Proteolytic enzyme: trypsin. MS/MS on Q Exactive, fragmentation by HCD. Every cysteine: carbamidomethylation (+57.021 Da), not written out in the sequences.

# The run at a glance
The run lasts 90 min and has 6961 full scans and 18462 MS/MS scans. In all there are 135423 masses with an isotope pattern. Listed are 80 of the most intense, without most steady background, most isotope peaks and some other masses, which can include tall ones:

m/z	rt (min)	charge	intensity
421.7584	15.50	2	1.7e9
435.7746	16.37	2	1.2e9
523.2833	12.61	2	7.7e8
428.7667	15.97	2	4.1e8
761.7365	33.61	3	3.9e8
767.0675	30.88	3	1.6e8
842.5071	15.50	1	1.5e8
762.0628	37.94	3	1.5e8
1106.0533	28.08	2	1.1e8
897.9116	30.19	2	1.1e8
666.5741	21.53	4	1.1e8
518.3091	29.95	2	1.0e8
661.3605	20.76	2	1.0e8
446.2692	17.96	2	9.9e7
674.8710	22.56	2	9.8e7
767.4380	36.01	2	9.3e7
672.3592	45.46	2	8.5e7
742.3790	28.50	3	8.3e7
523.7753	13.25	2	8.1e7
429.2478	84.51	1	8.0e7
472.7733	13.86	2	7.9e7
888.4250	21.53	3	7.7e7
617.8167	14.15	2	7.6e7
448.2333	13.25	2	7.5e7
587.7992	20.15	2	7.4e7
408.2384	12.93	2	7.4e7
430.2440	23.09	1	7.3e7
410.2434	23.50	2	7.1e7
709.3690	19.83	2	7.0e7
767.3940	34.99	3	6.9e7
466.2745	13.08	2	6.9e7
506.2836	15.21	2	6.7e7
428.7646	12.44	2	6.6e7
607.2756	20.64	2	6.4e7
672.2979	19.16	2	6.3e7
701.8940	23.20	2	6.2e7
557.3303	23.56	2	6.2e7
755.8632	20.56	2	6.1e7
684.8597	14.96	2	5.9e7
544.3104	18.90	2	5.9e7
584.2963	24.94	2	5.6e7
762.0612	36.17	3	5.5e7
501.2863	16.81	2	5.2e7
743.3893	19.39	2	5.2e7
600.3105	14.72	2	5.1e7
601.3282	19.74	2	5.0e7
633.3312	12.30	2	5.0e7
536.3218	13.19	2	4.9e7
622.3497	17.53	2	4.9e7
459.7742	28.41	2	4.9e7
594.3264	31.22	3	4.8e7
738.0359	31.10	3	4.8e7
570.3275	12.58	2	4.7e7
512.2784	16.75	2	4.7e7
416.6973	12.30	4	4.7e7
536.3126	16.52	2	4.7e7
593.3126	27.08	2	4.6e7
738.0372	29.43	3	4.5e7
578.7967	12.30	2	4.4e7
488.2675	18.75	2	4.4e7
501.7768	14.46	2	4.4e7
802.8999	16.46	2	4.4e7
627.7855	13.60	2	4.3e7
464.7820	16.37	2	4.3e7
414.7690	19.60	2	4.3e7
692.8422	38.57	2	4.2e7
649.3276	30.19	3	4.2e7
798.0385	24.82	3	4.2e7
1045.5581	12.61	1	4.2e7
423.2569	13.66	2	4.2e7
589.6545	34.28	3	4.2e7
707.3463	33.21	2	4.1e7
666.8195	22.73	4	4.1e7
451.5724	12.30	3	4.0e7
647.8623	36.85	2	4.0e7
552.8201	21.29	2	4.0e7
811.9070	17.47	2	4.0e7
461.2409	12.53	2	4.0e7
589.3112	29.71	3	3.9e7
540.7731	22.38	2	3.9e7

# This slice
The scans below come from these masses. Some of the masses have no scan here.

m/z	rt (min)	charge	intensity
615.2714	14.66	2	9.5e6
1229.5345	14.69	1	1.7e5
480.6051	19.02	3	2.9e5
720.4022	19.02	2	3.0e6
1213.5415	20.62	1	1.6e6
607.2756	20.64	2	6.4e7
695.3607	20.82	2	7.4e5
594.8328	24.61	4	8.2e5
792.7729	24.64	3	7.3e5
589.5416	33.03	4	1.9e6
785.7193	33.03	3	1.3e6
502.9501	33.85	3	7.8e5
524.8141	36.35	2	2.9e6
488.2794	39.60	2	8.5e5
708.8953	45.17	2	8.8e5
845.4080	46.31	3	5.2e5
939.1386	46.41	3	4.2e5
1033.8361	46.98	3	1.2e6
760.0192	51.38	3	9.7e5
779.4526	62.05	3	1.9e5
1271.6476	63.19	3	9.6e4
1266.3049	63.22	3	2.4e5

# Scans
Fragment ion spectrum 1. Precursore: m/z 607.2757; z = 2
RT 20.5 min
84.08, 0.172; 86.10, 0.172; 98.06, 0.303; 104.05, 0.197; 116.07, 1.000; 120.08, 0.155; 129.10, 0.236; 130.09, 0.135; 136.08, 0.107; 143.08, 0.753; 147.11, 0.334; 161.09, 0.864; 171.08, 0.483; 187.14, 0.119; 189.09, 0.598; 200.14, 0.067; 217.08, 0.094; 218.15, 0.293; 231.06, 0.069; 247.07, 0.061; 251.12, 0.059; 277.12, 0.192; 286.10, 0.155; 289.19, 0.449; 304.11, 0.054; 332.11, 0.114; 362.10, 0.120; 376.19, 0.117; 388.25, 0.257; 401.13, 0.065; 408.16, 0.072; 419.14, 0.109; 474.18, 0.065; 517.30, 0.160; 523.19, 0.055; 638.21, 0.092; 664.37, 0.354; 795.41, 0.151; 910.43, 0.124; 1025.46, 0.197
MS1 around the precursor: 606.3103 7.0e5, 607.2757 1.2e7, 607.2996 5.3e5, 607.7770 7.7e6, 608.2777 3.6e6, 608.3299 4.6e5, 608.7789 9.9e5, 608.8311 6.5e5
Top hit: STDDMFEVAAK
Estimated probability: 99%
What each peak is: 161.09 a2; 143.08 int. AA; 189.09 b2; 171.08 b2-H2O; 289.19 y3; 664.37 y6; 147.11 y1; 218.15 y2; 388.25 y4; 129.10 y1-H2O; 104.05 immonium M; 1025.46 y9; 277.12 int. FE; 84.08 immonium K-NH3; 517.30 y5; 120.08 immonium F; 286.10 b3-H2O; 795.41 y7; 130.09 y1-NH3; 910.43 y8; 362.10 int. DDM; 376.19 int. FEV; 332.11 int. TDD; 419.14 b4; 217.08 int. TD; 408.16 int. MFE; 231.06 int. DD; 200.14 y2-H2O; 401.13 b4-H2O; 247.07 int. DM; 523.19 int. DMFE; 304.11 b3

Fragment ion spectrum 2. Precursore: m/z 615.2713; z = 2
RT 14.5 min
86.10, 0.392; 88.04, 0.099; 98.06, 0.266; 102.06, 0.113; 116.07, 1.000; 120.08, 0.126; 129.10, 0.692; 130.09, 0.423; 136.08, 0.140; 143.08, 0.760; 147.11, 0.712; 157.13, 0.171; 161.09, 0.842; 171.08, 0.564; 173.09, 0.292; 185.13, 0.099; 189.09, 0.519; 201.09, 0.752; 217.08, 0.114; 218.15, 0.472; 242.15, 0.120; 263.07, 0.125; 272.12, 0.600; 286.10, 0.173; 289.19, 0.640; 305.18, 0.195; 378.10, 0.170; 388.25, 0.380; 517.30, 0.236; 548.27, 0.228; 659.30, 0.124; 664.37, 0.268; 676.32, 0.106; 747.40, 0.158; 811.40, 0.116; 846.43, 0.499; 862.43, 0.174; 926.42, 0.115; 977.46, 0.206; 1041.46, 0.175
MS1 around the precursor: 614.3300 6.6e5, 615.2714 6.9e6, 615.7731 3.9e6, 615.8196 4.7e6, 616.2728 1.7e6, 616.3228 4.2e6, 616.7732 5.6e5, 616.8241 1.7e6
Compared with scan 1, this peptide measures about 15.99 Da heavier. Recurring here: that scan's b2, y1, y2, y3, y4, y5 and y6. Moved by the same mass: scan 1's y7 to 811.40, y8 to 926.42, y9 to 1041.46.
Top hit: STDDM(+15.99)FEVAAK
Estimated probability: 99%
What each peak is: 161.09 a2; 143.08 int. AA; 147.11 y1; 129.10 y1-H2O; 289.19 y3; 171.08 b2-H2O; 189.09 b2; 218.15 y2; 130.09 y1-NH3; 388.25 y4; 664.37 y6; 517.30 y5; 977.46 y9-CH4SO; 1041.46 y9; 862.43 y8-CH4SO; 286.10 b3-H2O; 378.10 int. DDM(+15.99); 747.40 y7-CH4SO; 120.08 immonium F; 263.07 int. DM(+15.99); 242.15 int. VAA; 811.40 y7; 926.42 y8; 217.08 int. TD; 102.06 immonium E; 88.04 immonium D

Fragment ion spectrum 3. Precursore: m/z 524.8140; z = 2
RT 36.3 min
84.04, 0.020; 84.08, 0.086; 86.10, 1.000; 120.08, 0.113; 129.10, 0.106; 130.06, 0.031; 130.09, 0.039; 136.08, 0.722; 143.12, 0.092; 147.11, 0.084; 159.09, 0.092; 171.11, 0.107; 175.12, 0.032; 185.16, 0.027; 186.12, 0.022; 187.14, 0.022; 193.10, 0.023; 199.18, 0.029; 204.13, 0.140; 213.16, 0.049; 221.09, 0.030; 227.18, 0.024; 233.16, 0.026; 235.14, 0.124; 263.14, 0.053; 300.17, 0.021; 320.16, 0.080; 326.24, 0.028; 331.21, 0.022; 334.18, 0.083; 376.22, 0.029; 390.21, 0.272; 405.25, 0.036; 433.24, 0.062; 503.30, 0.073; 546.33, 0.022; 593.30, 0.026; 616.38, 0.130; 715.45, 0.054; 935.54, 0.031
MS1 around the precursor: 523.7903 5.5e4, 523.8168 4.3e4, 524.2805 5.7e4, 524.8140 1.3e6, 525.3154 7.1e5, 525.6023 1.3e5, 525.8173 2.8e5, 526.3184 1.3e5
Top hit: LGYVLIWGK
Estimated probability: 99%
What each peak is: 86.10 immonium L/I; 136.08 immonium Y; 390.21 y3; 204.13 y2; 616.38 y5; 235.14 int. YV-CO; 171.11 b2; 129.10 y1-H2O; 143.12 a2; 159.09 immonium W; 84.08 immonium K-NH3; 147.11 y1; 334.18 b3; 320.16 int. GYV; 503.30 y4; 433.24 b4; 715.45 y6; 263.14 int. YV; 213.16 int. VL; 130.09 y1-NH3; 405.25 a4; 935.54 y8; 221.09 int. GY; 199.18 int. LI-CO; 376.22 int. YVL; 326.24 int. VLI; 185.16 int. VL-CO; 227.18 int. LI; 193.10 int. GY-CO; 186.12 y2-H2O; 546.33 b5; 300.17 int. IW

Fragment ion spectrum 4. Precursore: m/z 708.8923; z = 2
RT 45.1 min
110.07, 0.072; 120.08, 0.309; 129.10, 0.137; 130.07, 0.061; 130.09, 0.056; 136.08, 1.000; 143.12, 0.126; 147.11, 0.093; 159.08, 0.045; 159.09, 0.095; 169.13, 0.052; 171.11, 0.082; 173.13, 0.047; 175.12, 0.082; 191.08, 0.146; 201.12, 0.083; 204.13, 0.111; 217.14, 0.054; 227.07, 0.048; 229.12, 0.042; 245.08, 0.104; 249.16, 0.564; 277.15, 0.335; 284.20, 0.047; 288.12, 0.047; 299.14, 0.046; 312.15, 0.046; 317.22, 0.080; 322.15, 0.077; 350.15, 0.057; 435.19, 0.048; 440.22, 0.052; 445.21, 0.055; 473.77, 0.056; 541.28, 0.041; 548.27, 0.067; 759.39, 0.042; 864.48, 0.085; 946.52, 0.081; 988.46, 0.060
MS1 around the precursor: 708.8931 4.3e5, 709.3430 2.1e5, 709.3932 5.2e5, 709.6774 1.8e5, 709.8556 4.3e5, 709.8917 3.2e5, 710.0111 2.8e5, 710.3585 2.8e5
Top hit: LYYISAEFLIGK
Estimated probability: 99%
What each peak is: 136.08 immonium Y; 249.16 a2; 277.15 b2; 120.08 immonium F; 129.10 y1-H2O; 143.12 int. IG-CO; 204.13 y2; 147.11 y1; 864.48 y8; 201.12 int. IS; 171.11 int. IG; 317.22 y3; 130.09 y1-NH3; 440.22 b3; 435.19 int. SAEF; 288.12 int. SAE; 173.13 int. IS-CO; 284.20 int. LIG; 159.08 int. SA

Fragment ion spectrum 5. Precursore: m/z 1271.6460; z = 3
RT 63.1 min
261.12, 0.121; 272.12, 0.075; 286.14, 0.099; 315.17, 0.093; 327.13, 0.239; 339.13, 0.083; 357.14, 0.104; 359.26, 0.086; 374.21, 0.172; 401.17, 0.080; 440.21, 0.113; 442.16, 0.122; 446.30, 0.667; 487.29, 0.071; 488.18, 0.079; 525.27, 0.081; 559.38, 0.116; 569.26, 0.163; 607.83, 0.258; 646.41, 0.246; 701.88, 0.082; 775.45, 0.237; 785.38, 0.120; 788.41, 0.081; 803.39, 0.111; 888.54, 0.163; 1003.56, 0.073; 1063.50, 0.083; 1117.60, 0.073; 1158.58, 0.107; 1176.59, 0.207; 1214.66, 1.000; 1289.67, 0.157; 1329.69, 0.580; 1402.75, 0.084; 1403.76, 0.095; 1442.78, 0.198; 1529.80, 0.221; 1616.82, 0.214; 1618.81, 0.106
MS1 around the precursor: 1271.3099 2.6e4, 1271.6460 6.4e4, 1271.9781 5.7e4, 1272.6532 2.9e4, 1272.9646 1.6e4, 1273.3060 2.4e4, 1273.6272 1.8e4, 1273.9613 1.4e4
Top hit: GVGTLNSSSPYILIDGVESGTM(+15.99)SSLDPNDIESISVLK as its M+2 isotope
Estimated probability: 99%
What each peak is: 1214.66 y11; 446.30 y4; 1329.69 y12; 607.83 y11^2+; 646.41 y6; 327.13 int. DPN; 775.45 y7; 1529.80 y14; 1616.82 y15; 1176.59 b12; 1442.78 y13; 374.21 int. PYI; 569.26 int. PNDIE; 888.54 y8; 1289.67 b13; 442.16 int. DPND; 261.12 int. PY; 785.38 b9-H2O; 559.38 y5; 440.21 int. LDPN; 803.39 b9; 1158.58 b12-H2O; 286.14 int. IDG; 1403.76 b14 iso1; 315.17 b4; 359.26 y3; 1402.75 b14; 1063.50 b11; 525.27 b6-NH3; 401.17 int. DGVE; 272.12 int. SSP; 1003.56 y9; 1117.60 y10; 487.29 int. PYIL

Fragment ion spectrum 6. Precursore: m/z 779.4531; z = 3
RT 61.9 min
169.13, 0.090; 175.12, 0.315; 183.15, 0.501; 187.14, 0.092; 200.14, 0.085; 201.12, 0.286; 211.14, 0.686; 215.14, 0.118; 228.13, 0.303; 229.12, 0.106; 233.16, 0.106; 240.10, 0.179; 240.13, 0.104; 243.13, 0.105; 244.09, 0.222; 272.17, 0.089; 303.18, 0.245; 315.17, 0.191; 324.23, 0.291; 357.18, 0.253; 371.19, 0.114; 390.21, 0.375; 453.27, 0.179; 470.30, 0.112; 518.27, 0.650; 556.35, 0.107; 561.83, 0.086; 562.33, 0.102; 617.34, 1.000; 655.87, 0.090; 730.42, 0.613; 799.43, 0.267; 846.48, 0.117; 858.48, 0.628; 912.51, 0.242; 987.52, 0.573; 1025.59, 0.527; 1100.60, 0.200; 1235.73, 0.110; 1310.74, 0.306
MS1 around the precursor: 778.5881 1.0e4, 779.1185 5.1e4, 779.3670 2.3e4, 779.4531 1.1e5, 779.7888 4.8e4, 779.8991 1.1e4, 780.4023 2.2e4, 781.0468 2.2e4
Top hit: KISNIQDLLPLLEQIVQSGAR as its M+1 isotope
Estimated probability: 99%
What each peak is: 617.34 y6; 211.14 int. LP; 518.27 y5; 858.48 y8; 730.42 y7; 987.52 y9; 1025.59 b9; 183.15 int. LP-CO; 390.21 y4; 175.12 y1; 1310.74 y12; 228.13 int. NI; 324.23 int. LLP; 201.12 int. IS; 799.43 b7; 357.18 int. IQD; 303.18 y3; 912.51 b8; 244.09 int. QD; 1100.60 y10; 315.17 int. ISN; 453.27 int. PLLE; 215.14 int. LE-CO; 371.19 int. LEQ; 1235.73 b11; 556.35 b5; 229.12 int. DL; 243.13 int. LE; 562.33 b10^2+ iso1; 655.87 y12^2+; 561.83 b10^2+; 200.14 int. NI-CO

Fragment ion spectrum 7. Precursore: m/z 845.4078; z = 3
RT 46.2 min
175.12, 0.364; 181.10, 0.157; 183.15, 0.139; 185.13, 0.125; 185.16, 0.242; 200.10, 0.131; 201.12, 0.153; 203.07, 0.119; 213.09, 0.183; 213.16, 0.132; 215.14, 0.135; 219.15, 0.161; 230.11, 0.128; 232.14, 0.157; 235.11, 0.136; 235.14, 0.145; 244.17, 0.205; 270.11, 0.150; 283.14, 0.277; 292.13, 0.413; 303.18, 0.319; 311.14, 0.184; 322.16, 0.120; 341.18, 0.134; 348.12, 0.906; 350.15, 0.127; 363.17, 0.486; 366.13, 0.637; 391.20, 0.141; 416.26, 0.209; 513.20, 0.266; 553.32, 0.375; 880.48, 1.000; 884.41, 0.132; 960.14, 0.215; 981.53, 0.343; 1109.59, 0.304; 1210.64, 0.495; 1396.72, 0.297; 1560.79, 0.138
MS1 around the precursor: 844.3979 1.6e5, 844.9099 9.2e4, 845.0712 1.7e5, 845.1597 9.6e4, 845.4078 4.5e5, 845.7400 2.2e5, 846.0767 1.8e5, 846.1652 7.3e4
Top hit: DSYFVYQAYWTQTPMVHIAGR as its M+1 isotope
Estimated probability: 98%
What each peak is: 880.48 y8; 348.12 b3-H2O; 366.13 b3; 1210.64 y11; 363.17 int. YQA; 292.13 int. YQ; 553.32 y5; 175.12 y1; 981.53 y9; 303.18 y3; 1109.59 y10; 1396.72 y12; 283.14 int. YF-CO; 513.20 b4; 416.26 y4; 311.14 int. YF; 232.14 y2; 391.20 int. VYQ; 235.11 int. AY; 200.10 int. QA; 230.11 int. TQ; 350.15 int. YW; 185.13 int. IA; 322.16 int. YW-CO; 203.07 b2

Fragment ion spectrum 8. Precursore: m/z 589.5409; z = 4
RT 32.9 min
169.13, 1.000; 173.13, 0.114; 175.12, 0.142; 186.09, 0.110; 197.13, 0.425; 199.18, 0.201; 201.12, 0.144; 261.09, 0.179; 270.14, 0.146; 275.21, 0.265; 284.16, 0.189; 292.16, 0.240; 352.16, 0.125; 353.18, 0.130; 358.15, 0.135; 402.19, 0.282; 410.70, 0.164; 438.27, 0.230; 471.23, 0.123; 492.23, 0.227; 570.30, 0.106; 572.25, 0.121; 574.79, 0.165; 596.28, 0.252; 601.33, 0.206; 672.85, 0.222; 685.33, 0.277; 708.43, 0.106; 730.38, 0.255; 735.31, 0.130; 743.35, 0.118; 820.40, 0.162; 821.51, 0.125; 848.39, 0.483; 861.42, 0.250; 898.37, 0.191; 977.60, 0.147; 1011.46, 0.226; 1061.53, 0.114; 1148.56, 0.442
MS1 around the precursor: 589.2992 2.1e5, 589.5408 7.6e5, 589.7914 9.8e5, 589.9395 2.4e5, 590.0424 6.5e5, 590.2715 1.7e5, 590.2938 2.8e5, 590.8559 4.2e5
Top hit: LGYHVDYYPVSSLMEYYKK
Estimated probability: 99%
What each peak is: 848.39 b7; 1148.56 y9; 685.33 b6; 275.21 y2; 730.38 y5; 861.42 y6; 438.27 y3; 1011.46 b8; 672.85 y11^2+; 601.33 y4; 284.16 int. PVS; 574.79 y9^2+; 820.40 a7; 358.15 int. GYH; 352.16 int. HVD; 471.23 b4; 1061.53 y8; 570.30 b5

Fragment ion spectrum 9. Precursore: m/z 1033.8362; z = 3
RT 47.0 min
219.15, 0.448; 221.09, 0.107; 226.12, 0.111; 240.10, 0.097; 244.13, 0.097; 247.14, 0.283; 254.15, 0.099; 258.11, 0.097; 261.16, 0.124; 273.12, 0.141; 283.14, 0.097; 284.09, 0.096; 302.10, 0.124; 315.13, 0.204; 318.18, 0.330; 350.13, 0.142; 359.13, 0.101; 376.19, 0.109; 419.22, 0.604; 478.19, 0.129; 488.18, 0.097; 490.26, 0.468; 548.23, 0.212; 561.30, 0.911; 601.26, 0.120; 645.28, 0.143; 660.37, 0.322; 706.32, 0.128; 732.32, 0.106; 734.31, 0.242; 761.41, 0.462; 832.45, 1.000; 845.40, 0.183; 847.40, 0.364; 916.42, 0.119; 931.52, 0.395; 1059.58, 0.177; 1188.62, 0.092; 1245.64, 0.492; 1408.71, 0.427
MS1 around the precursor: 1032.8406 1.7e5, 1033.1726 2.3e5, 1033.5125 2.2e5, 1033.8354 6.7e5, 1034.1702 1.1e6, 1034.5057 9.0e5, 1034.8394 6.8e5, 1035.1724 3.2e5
Top hit: FVEGDWISIDGSTGNIYGEQVATVAATGNK
Estimated probability: 99%
What each peak is: 832.45 y9; 561.30 y6; 419.22 y4; 1245.64 y13; 490.26 y5; 761.41 y8; 219.15 a2; 1408.71 y14; 931.52 y10; 847.40 b7; 318.18 y3; 660.37 y7; 247.14 b2; 734.31 b6; 548.23 b5; 315.13 int. GEQ; 1059.58 y11; 350.13 int. YGE; 273.12 int. TGN; 478.19 int. YGEQ; 706.32 a6; 302.10 int. EGD; 261.16 y2; 916.42 b8-H2O; 376.19 b3; 221.09 int. YG; 359.13 int. GDW; 244.13 y2-NH3; 488.18 int. EGDW; 240.10 int. EQ-H2O; 258.11 int. EQ; 284.09 int. EGD-H2O; 1188.62 y12

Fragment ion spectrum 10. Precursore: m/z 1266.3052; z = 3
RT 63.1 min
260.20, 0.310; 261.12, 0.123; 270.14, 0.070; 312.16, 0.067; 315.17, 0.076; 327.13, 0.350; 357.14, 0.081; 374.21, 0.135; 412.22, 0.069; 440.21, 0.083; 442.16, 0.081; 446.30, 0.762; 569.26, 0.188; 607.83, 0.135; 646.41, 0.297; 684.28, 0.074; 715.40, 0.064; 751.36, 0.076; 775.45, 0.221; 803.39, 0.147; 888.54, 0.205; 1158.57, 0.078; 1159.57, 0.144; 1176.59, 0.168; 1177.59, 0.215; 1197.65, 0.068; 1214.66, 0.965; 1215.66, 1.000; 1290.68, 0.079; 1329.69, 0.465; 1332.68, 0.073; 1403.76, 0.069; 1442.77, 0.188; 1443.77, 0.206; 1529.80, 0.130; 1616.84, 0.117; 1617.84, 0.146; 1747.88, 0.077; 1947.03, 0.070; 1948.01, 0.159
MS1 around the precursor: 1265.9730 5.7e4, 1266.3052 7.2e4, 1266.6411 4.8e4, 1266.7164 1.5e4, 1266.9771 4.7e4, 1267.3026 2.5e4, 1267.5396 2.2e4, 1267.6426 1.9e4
Top hit: GVGTLNSSSPYILIDGVESGTMSSLDPNDIESISVLK as its M+2 isotope
Estimated probability: 90%
What each peak is: 1215.66 y11 iso1; 1214.66 y11; 446.30 y4; 1329.69 y12; 327.13 int. DPN; 260.20 y2; 646.41 y6; 775.45 y7; 1177.59 b12 iso1; 1443.77 y13 iso1; 888.54 y8; 1442.77 y13; 569.26 int. PNDIE; 1176.59 b12; 803.39 b9; 1617.84 y15 iso1; 1159.57 b12-NH3; 374.21 int. PYI; 607.83 y11^2+; 1529.80 y14; 261.12 int. PY; 1616.84 y15; 440.21 int. LDPN; 442.16 int. DPND; 1158.57 b12-H2O; 1747.88 y16; 315.17 b4; 715.40 int. PYILID

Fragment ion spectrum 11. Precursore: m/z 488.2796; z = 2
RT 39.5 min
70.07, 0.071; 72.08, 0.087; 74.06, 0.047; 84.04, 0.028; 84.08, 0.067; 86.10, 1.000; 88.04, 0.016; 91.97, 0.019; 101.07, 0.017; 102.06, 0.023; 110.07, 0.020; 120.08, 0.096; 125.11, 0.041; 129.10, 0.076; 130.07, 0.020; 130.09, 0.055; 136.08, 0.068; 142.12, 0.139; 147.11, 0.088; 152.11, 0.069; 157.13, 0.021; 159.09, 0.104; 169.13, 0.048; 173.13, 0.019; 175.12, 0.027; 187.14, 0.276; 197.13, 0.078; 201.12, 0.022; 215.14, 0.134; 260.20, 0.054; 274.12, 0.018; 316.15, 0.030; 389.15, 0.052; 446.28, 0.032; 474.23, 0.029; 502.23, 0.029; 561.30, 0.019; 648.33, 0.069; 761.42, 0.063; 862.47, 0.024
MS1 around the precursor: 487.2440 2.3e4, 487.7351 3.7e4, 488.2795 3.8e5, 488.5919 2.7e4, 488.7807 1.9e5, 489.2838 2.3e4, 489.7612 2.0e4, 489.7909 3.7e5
Top hit: LTLSDWLK
Estimated probability: 99%
What each peak is: 86.10 immonium L/I; 187.14 a2; 215.14 b2; 159.09 immonium W; 147.11 y1; 197.13 b2-H2O; 129.10 y1-H2O; 648.33 y5; 84.08 immonium K-NH3; 761.42 y6; 130.09 y1-NH3; 260.20 y2; 389.15 int. SDW; 74.06 immonium T; 446.28 y3; 316.15 int. LSD; 502.23 int. LSDW; 862.47 y7; 201.12 int. LS; 561.30 y4; 173.13 int. LS-CO; 88.04 immonium D

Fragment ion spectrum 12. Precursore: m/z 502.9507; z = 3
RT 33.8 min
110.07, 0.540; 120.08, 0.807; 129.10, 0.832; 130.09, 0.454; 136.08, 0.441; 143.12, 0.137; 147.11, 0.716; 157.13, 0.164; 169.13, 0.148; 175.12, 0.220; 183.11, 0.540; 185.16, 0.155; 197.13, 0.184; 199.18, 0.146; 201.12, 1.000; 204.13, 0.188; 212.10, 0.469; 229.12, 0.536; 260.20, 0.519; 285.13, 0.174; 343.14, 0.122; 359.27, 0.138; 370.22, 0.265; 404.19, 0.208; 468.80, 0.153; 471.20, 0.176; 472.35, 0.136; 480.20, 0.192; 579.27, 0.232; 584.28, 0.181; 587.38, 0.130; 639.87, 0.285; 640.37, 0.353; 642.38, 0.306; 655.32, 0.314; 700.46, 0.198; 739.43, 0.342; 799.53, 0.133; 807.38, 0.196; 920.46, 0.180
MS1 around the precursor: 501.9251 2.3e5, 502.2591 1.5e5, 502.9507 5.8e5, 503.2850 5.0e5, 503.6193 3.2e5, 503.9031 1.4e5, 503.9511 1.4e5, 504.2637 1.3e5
Top hit: IDPNMHVIDIVLK
Estimated probability: 99%
What each peak is: 201.12 a2; 129.10 y1-H2O; 147.11 y1; 110.07 immonium H; 229.12 b2; 260.20 y2; 212.10 int. PN; 130.09 y1-NH3; 640.37 y11^2+ iso1; 639.87 y11^2+; 579.27 int. PNMHV; 404.19 b7^2+; 700.46 y6; 807.38 b7; 480.20 int. PNMH; 920.46 b8; 468.80 y8^2+; 359.27 y3; 472.35 y4; 799.53 y7; 587.38 y5; 343.14 int. PNM

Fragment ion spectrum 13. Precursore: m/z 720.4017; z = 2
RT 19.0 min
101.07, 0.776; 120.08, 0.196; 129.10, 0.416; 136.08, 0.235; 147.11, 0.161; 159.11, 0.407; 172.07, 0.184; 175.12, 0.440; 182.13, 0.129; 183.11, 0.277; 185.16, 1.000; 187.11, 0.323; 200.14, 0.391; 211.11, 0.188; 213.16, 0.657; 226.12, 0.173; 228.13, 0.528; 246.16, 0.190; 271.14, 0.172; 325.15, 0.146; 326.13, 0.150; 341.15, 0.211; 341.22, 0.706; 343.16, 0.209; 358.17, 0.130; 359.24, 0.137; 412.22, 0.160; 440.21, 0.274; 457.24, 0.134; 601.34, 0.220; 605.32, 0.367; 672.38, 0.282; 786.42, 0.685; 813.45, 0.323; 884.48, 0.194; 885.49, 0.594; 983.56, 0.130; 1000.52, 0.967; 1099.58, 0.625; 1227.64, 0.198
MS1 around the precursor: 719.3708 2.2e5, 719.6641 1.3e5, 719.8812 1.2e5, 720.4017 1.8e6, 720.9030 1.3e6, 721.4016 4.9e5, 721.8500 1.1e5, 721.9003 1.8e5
Top hit: SVGNVVAPQDVINK
Estimated probability: 90%
What each peak is: 101.07 immonium Q; 129.10 y1-H2O; 159.11 a2; 187.11 b2; 813.45 y7; 440.21 b5-NH3; 341.15 b4-NH3; 884.48 y8; 226.12 b3-H2O; 147.11 y1; 457.24 b5; 358.17 b4

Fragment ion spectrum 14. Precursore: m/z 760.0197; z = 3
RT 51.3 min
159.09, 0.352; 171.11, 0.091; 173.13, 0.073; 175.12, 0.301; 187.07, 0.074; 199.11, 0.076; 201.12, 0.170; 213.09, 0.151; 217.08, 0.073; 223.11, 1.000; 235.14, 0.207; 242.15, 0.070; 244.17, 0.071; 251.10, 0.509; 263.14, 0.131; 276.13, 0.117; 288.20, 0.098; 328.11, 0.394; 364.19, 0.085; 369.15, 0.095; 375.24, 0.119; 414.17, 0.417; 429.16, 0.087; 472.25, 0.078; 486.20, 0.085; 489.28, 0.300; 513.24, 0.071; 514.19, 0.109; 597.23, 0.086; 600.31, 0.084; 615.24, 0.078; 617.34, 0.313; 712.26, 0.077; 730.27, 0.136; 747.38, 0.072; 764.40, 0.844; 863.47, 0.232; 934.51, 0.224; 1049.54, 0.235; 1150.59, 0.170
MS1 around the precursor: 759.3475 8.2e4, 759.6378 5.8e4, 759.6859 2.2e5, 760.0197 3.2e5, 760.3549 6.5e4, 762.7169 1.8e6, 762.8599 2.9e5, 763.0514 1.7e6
Top hit: SYYVTPDDWTDAVFQNSLR as its M+1 isotope
Estimated probability: 99%
What each peak is: 223.11 a2; 764.40 y6; 251.10 b2; 414.17 b3; 328.11 int. PDD; 159.09 immonium W; 617.34 y5; 175.12 y1; 489.28 y4; 1049.54 y9; 863.47 y7; 934.51 y8; 235.14 int. YV-CO; 201.12 int. VT; 1150.59 y10; 213.09 int. PD; 730.27 int. PDDWTD; 263.14 int. YV; 375.24 y3; 276.13 int. FQ; 514.19 int. PDDW; 288.20 y2; 171.11 int. AV; 429.16 int. TPDD; 364.19 int. YVT; 600.31 y5-NH3; 615.24 int. PDDWT; 472.25 y4-NH3; 199.11 int. TP; 187.07 int. DA; 217.08 int. TD; 173.13 int. VT-CO; 747.38 y6-NH3; 513.24 b4

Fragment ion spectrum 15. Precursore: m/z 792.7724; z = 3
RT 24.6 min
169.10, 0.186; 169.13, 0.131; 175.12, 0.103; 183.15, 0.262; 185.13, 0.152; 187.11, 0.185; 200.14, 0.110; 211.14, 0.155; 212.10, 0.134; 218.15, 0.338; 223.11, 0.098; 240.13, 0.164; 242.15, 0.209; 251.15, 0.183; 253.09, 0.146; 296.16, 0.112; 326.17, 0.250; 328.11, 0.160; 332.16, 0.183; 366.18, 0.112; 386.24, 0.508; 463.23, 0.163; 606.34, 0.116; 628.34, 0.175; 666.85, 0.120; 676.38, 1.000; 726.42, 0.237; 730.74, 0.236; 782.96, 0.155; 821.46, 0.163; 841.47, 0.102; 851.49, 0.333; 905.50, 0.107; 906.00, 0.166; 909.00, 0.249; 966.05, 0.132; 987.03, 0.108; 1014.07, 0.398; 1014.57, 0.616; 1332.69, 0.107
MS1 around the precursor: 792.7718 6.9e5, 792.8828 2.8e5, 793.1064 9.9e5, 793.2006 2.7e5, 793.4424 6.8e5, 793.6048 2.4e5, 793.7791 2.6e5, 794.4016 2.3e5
Top hit: VSYPIDHIQNIVRPISSAPAAK
Estimated probability: 90%
What each peak is: 676.38 y19^3+; 1014.57 y19^2+ iso1; 386.24 y4; 1014.07 y19^2+; 218.15 y2; 851.49 y16^2+; 326.17 int. PID; 909.00 y17^2+; 726.42 y14^2+; 730.74 y20^3+; 169.10 b2-H2O; 187.11 b2; 332.16 b3-H2O; 240.13 int. APA; 463.23 int. PIDH; 782.96 y15^2+; 366.18 int. IDH; 200.14 y2-H2O; 987.03 b18-H2O^2+; 841.47 y9

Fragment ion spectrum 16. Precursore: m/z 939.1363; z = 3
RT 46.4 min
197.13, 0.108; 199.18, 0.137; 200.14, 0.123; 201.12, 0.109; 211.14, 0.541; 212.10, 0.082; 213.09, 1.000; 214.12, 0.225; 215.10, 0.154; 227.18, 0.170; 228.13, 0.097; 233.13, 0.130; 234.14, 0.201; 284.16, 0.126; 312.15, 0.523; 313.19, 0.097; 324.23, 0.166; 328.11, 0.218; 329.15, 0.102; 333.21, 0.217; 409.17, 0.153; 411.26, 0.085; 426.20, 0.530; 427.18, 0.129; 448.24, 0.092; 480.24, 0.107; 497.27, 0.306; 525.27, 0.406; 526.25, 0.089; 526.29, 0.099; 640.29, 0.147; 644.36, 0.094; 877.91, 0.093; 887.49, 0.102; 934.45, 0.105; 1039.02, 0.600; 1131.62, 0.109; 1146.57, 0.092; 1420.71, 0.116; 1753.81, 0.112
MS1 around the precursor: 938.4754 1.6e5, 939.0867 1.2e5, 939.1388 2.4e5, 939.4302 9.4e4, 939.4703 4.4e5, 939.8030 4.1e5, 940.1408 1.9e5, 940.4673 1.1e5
Top hit: VDPDVNVPLISDMSSDIMSRPVDVSK
Estimated probability: 99%
What each peak is: 1039.02 y19^2+; 426.20 int. PDVN; 312.15 b3; 525.27 int. PDVNV; 328.11 int. DPD; 333.21 y3; 234.14 y2; 324.23 int. PLI; 215.10 b2; 409.17 b4-H2O; 640.29 b6; 427.18 b4; 284.16 a3; 1420.71 y13; 1753.81 y16; 1131.62 y10; 329.15 int. DVN; 887.49 y8; 526.29 int. PLISD; 313.19 int. VNV; 644.36 y6; 448.24 y4; 526.25 b5; 411.26 int. PLIS

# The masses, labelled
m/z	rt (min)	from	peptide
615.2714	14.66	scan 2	STDDM(+15.99)FEVAAK
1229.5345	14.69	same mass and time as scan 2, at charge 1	STDDM(+15.99)FEVAAK
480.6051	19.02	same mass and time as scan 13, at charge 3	SVGNVVAPQDVINK
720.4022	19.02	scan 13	SVGNVVAPQDVINK
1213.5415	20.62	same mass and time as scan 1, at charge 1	STDDMFEVAAK
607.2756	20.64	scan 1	STDDMFEVAAK
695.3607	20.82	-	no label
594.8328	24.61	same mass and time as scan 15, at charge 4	VSYPIDHIQNIVRPISSAPAAK
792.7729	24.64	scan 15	VSYPIDHIQNIVRPISSAPAAK
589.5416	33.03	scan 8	LGYHVDYYPVSSLMEYYKK
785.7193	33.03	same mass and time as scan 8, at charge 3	LGYHVDYYPVSSLMEYYKK
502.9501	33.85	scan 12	IDPNMHVIDIVLK
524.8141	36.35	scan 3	LGYVLIWGK
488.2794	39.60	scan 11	LTLSDWLK
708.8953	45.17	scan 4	LYYISAEFLIGK
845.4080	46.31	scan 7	DSYFVYQAYWTQTPMVHIAGR as its M+1 isotope
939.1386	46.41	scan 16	VDPDVNVPLISDMSSDIMSRPVDVSK
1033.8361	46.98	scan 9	FVEGDWISIDGSTGNIYGEQVATVAATGNK
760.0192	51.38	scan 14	SYYVTPDDWTDAVFQNSLR as its M+1 isotope
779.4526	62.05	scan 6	KISNIQDLLPLLEQIVQSGAR as its M+1 isotope
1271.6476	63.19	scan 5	GVGTLNSSSPYILIDGVESGTM(+15.99)SSLDPNDIESISVLK as its M+2 isotope
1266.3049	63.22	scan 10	GVGTLNSSSPYILIDGVESGTMSSLDPNDIESISVLK as its M+2 isotope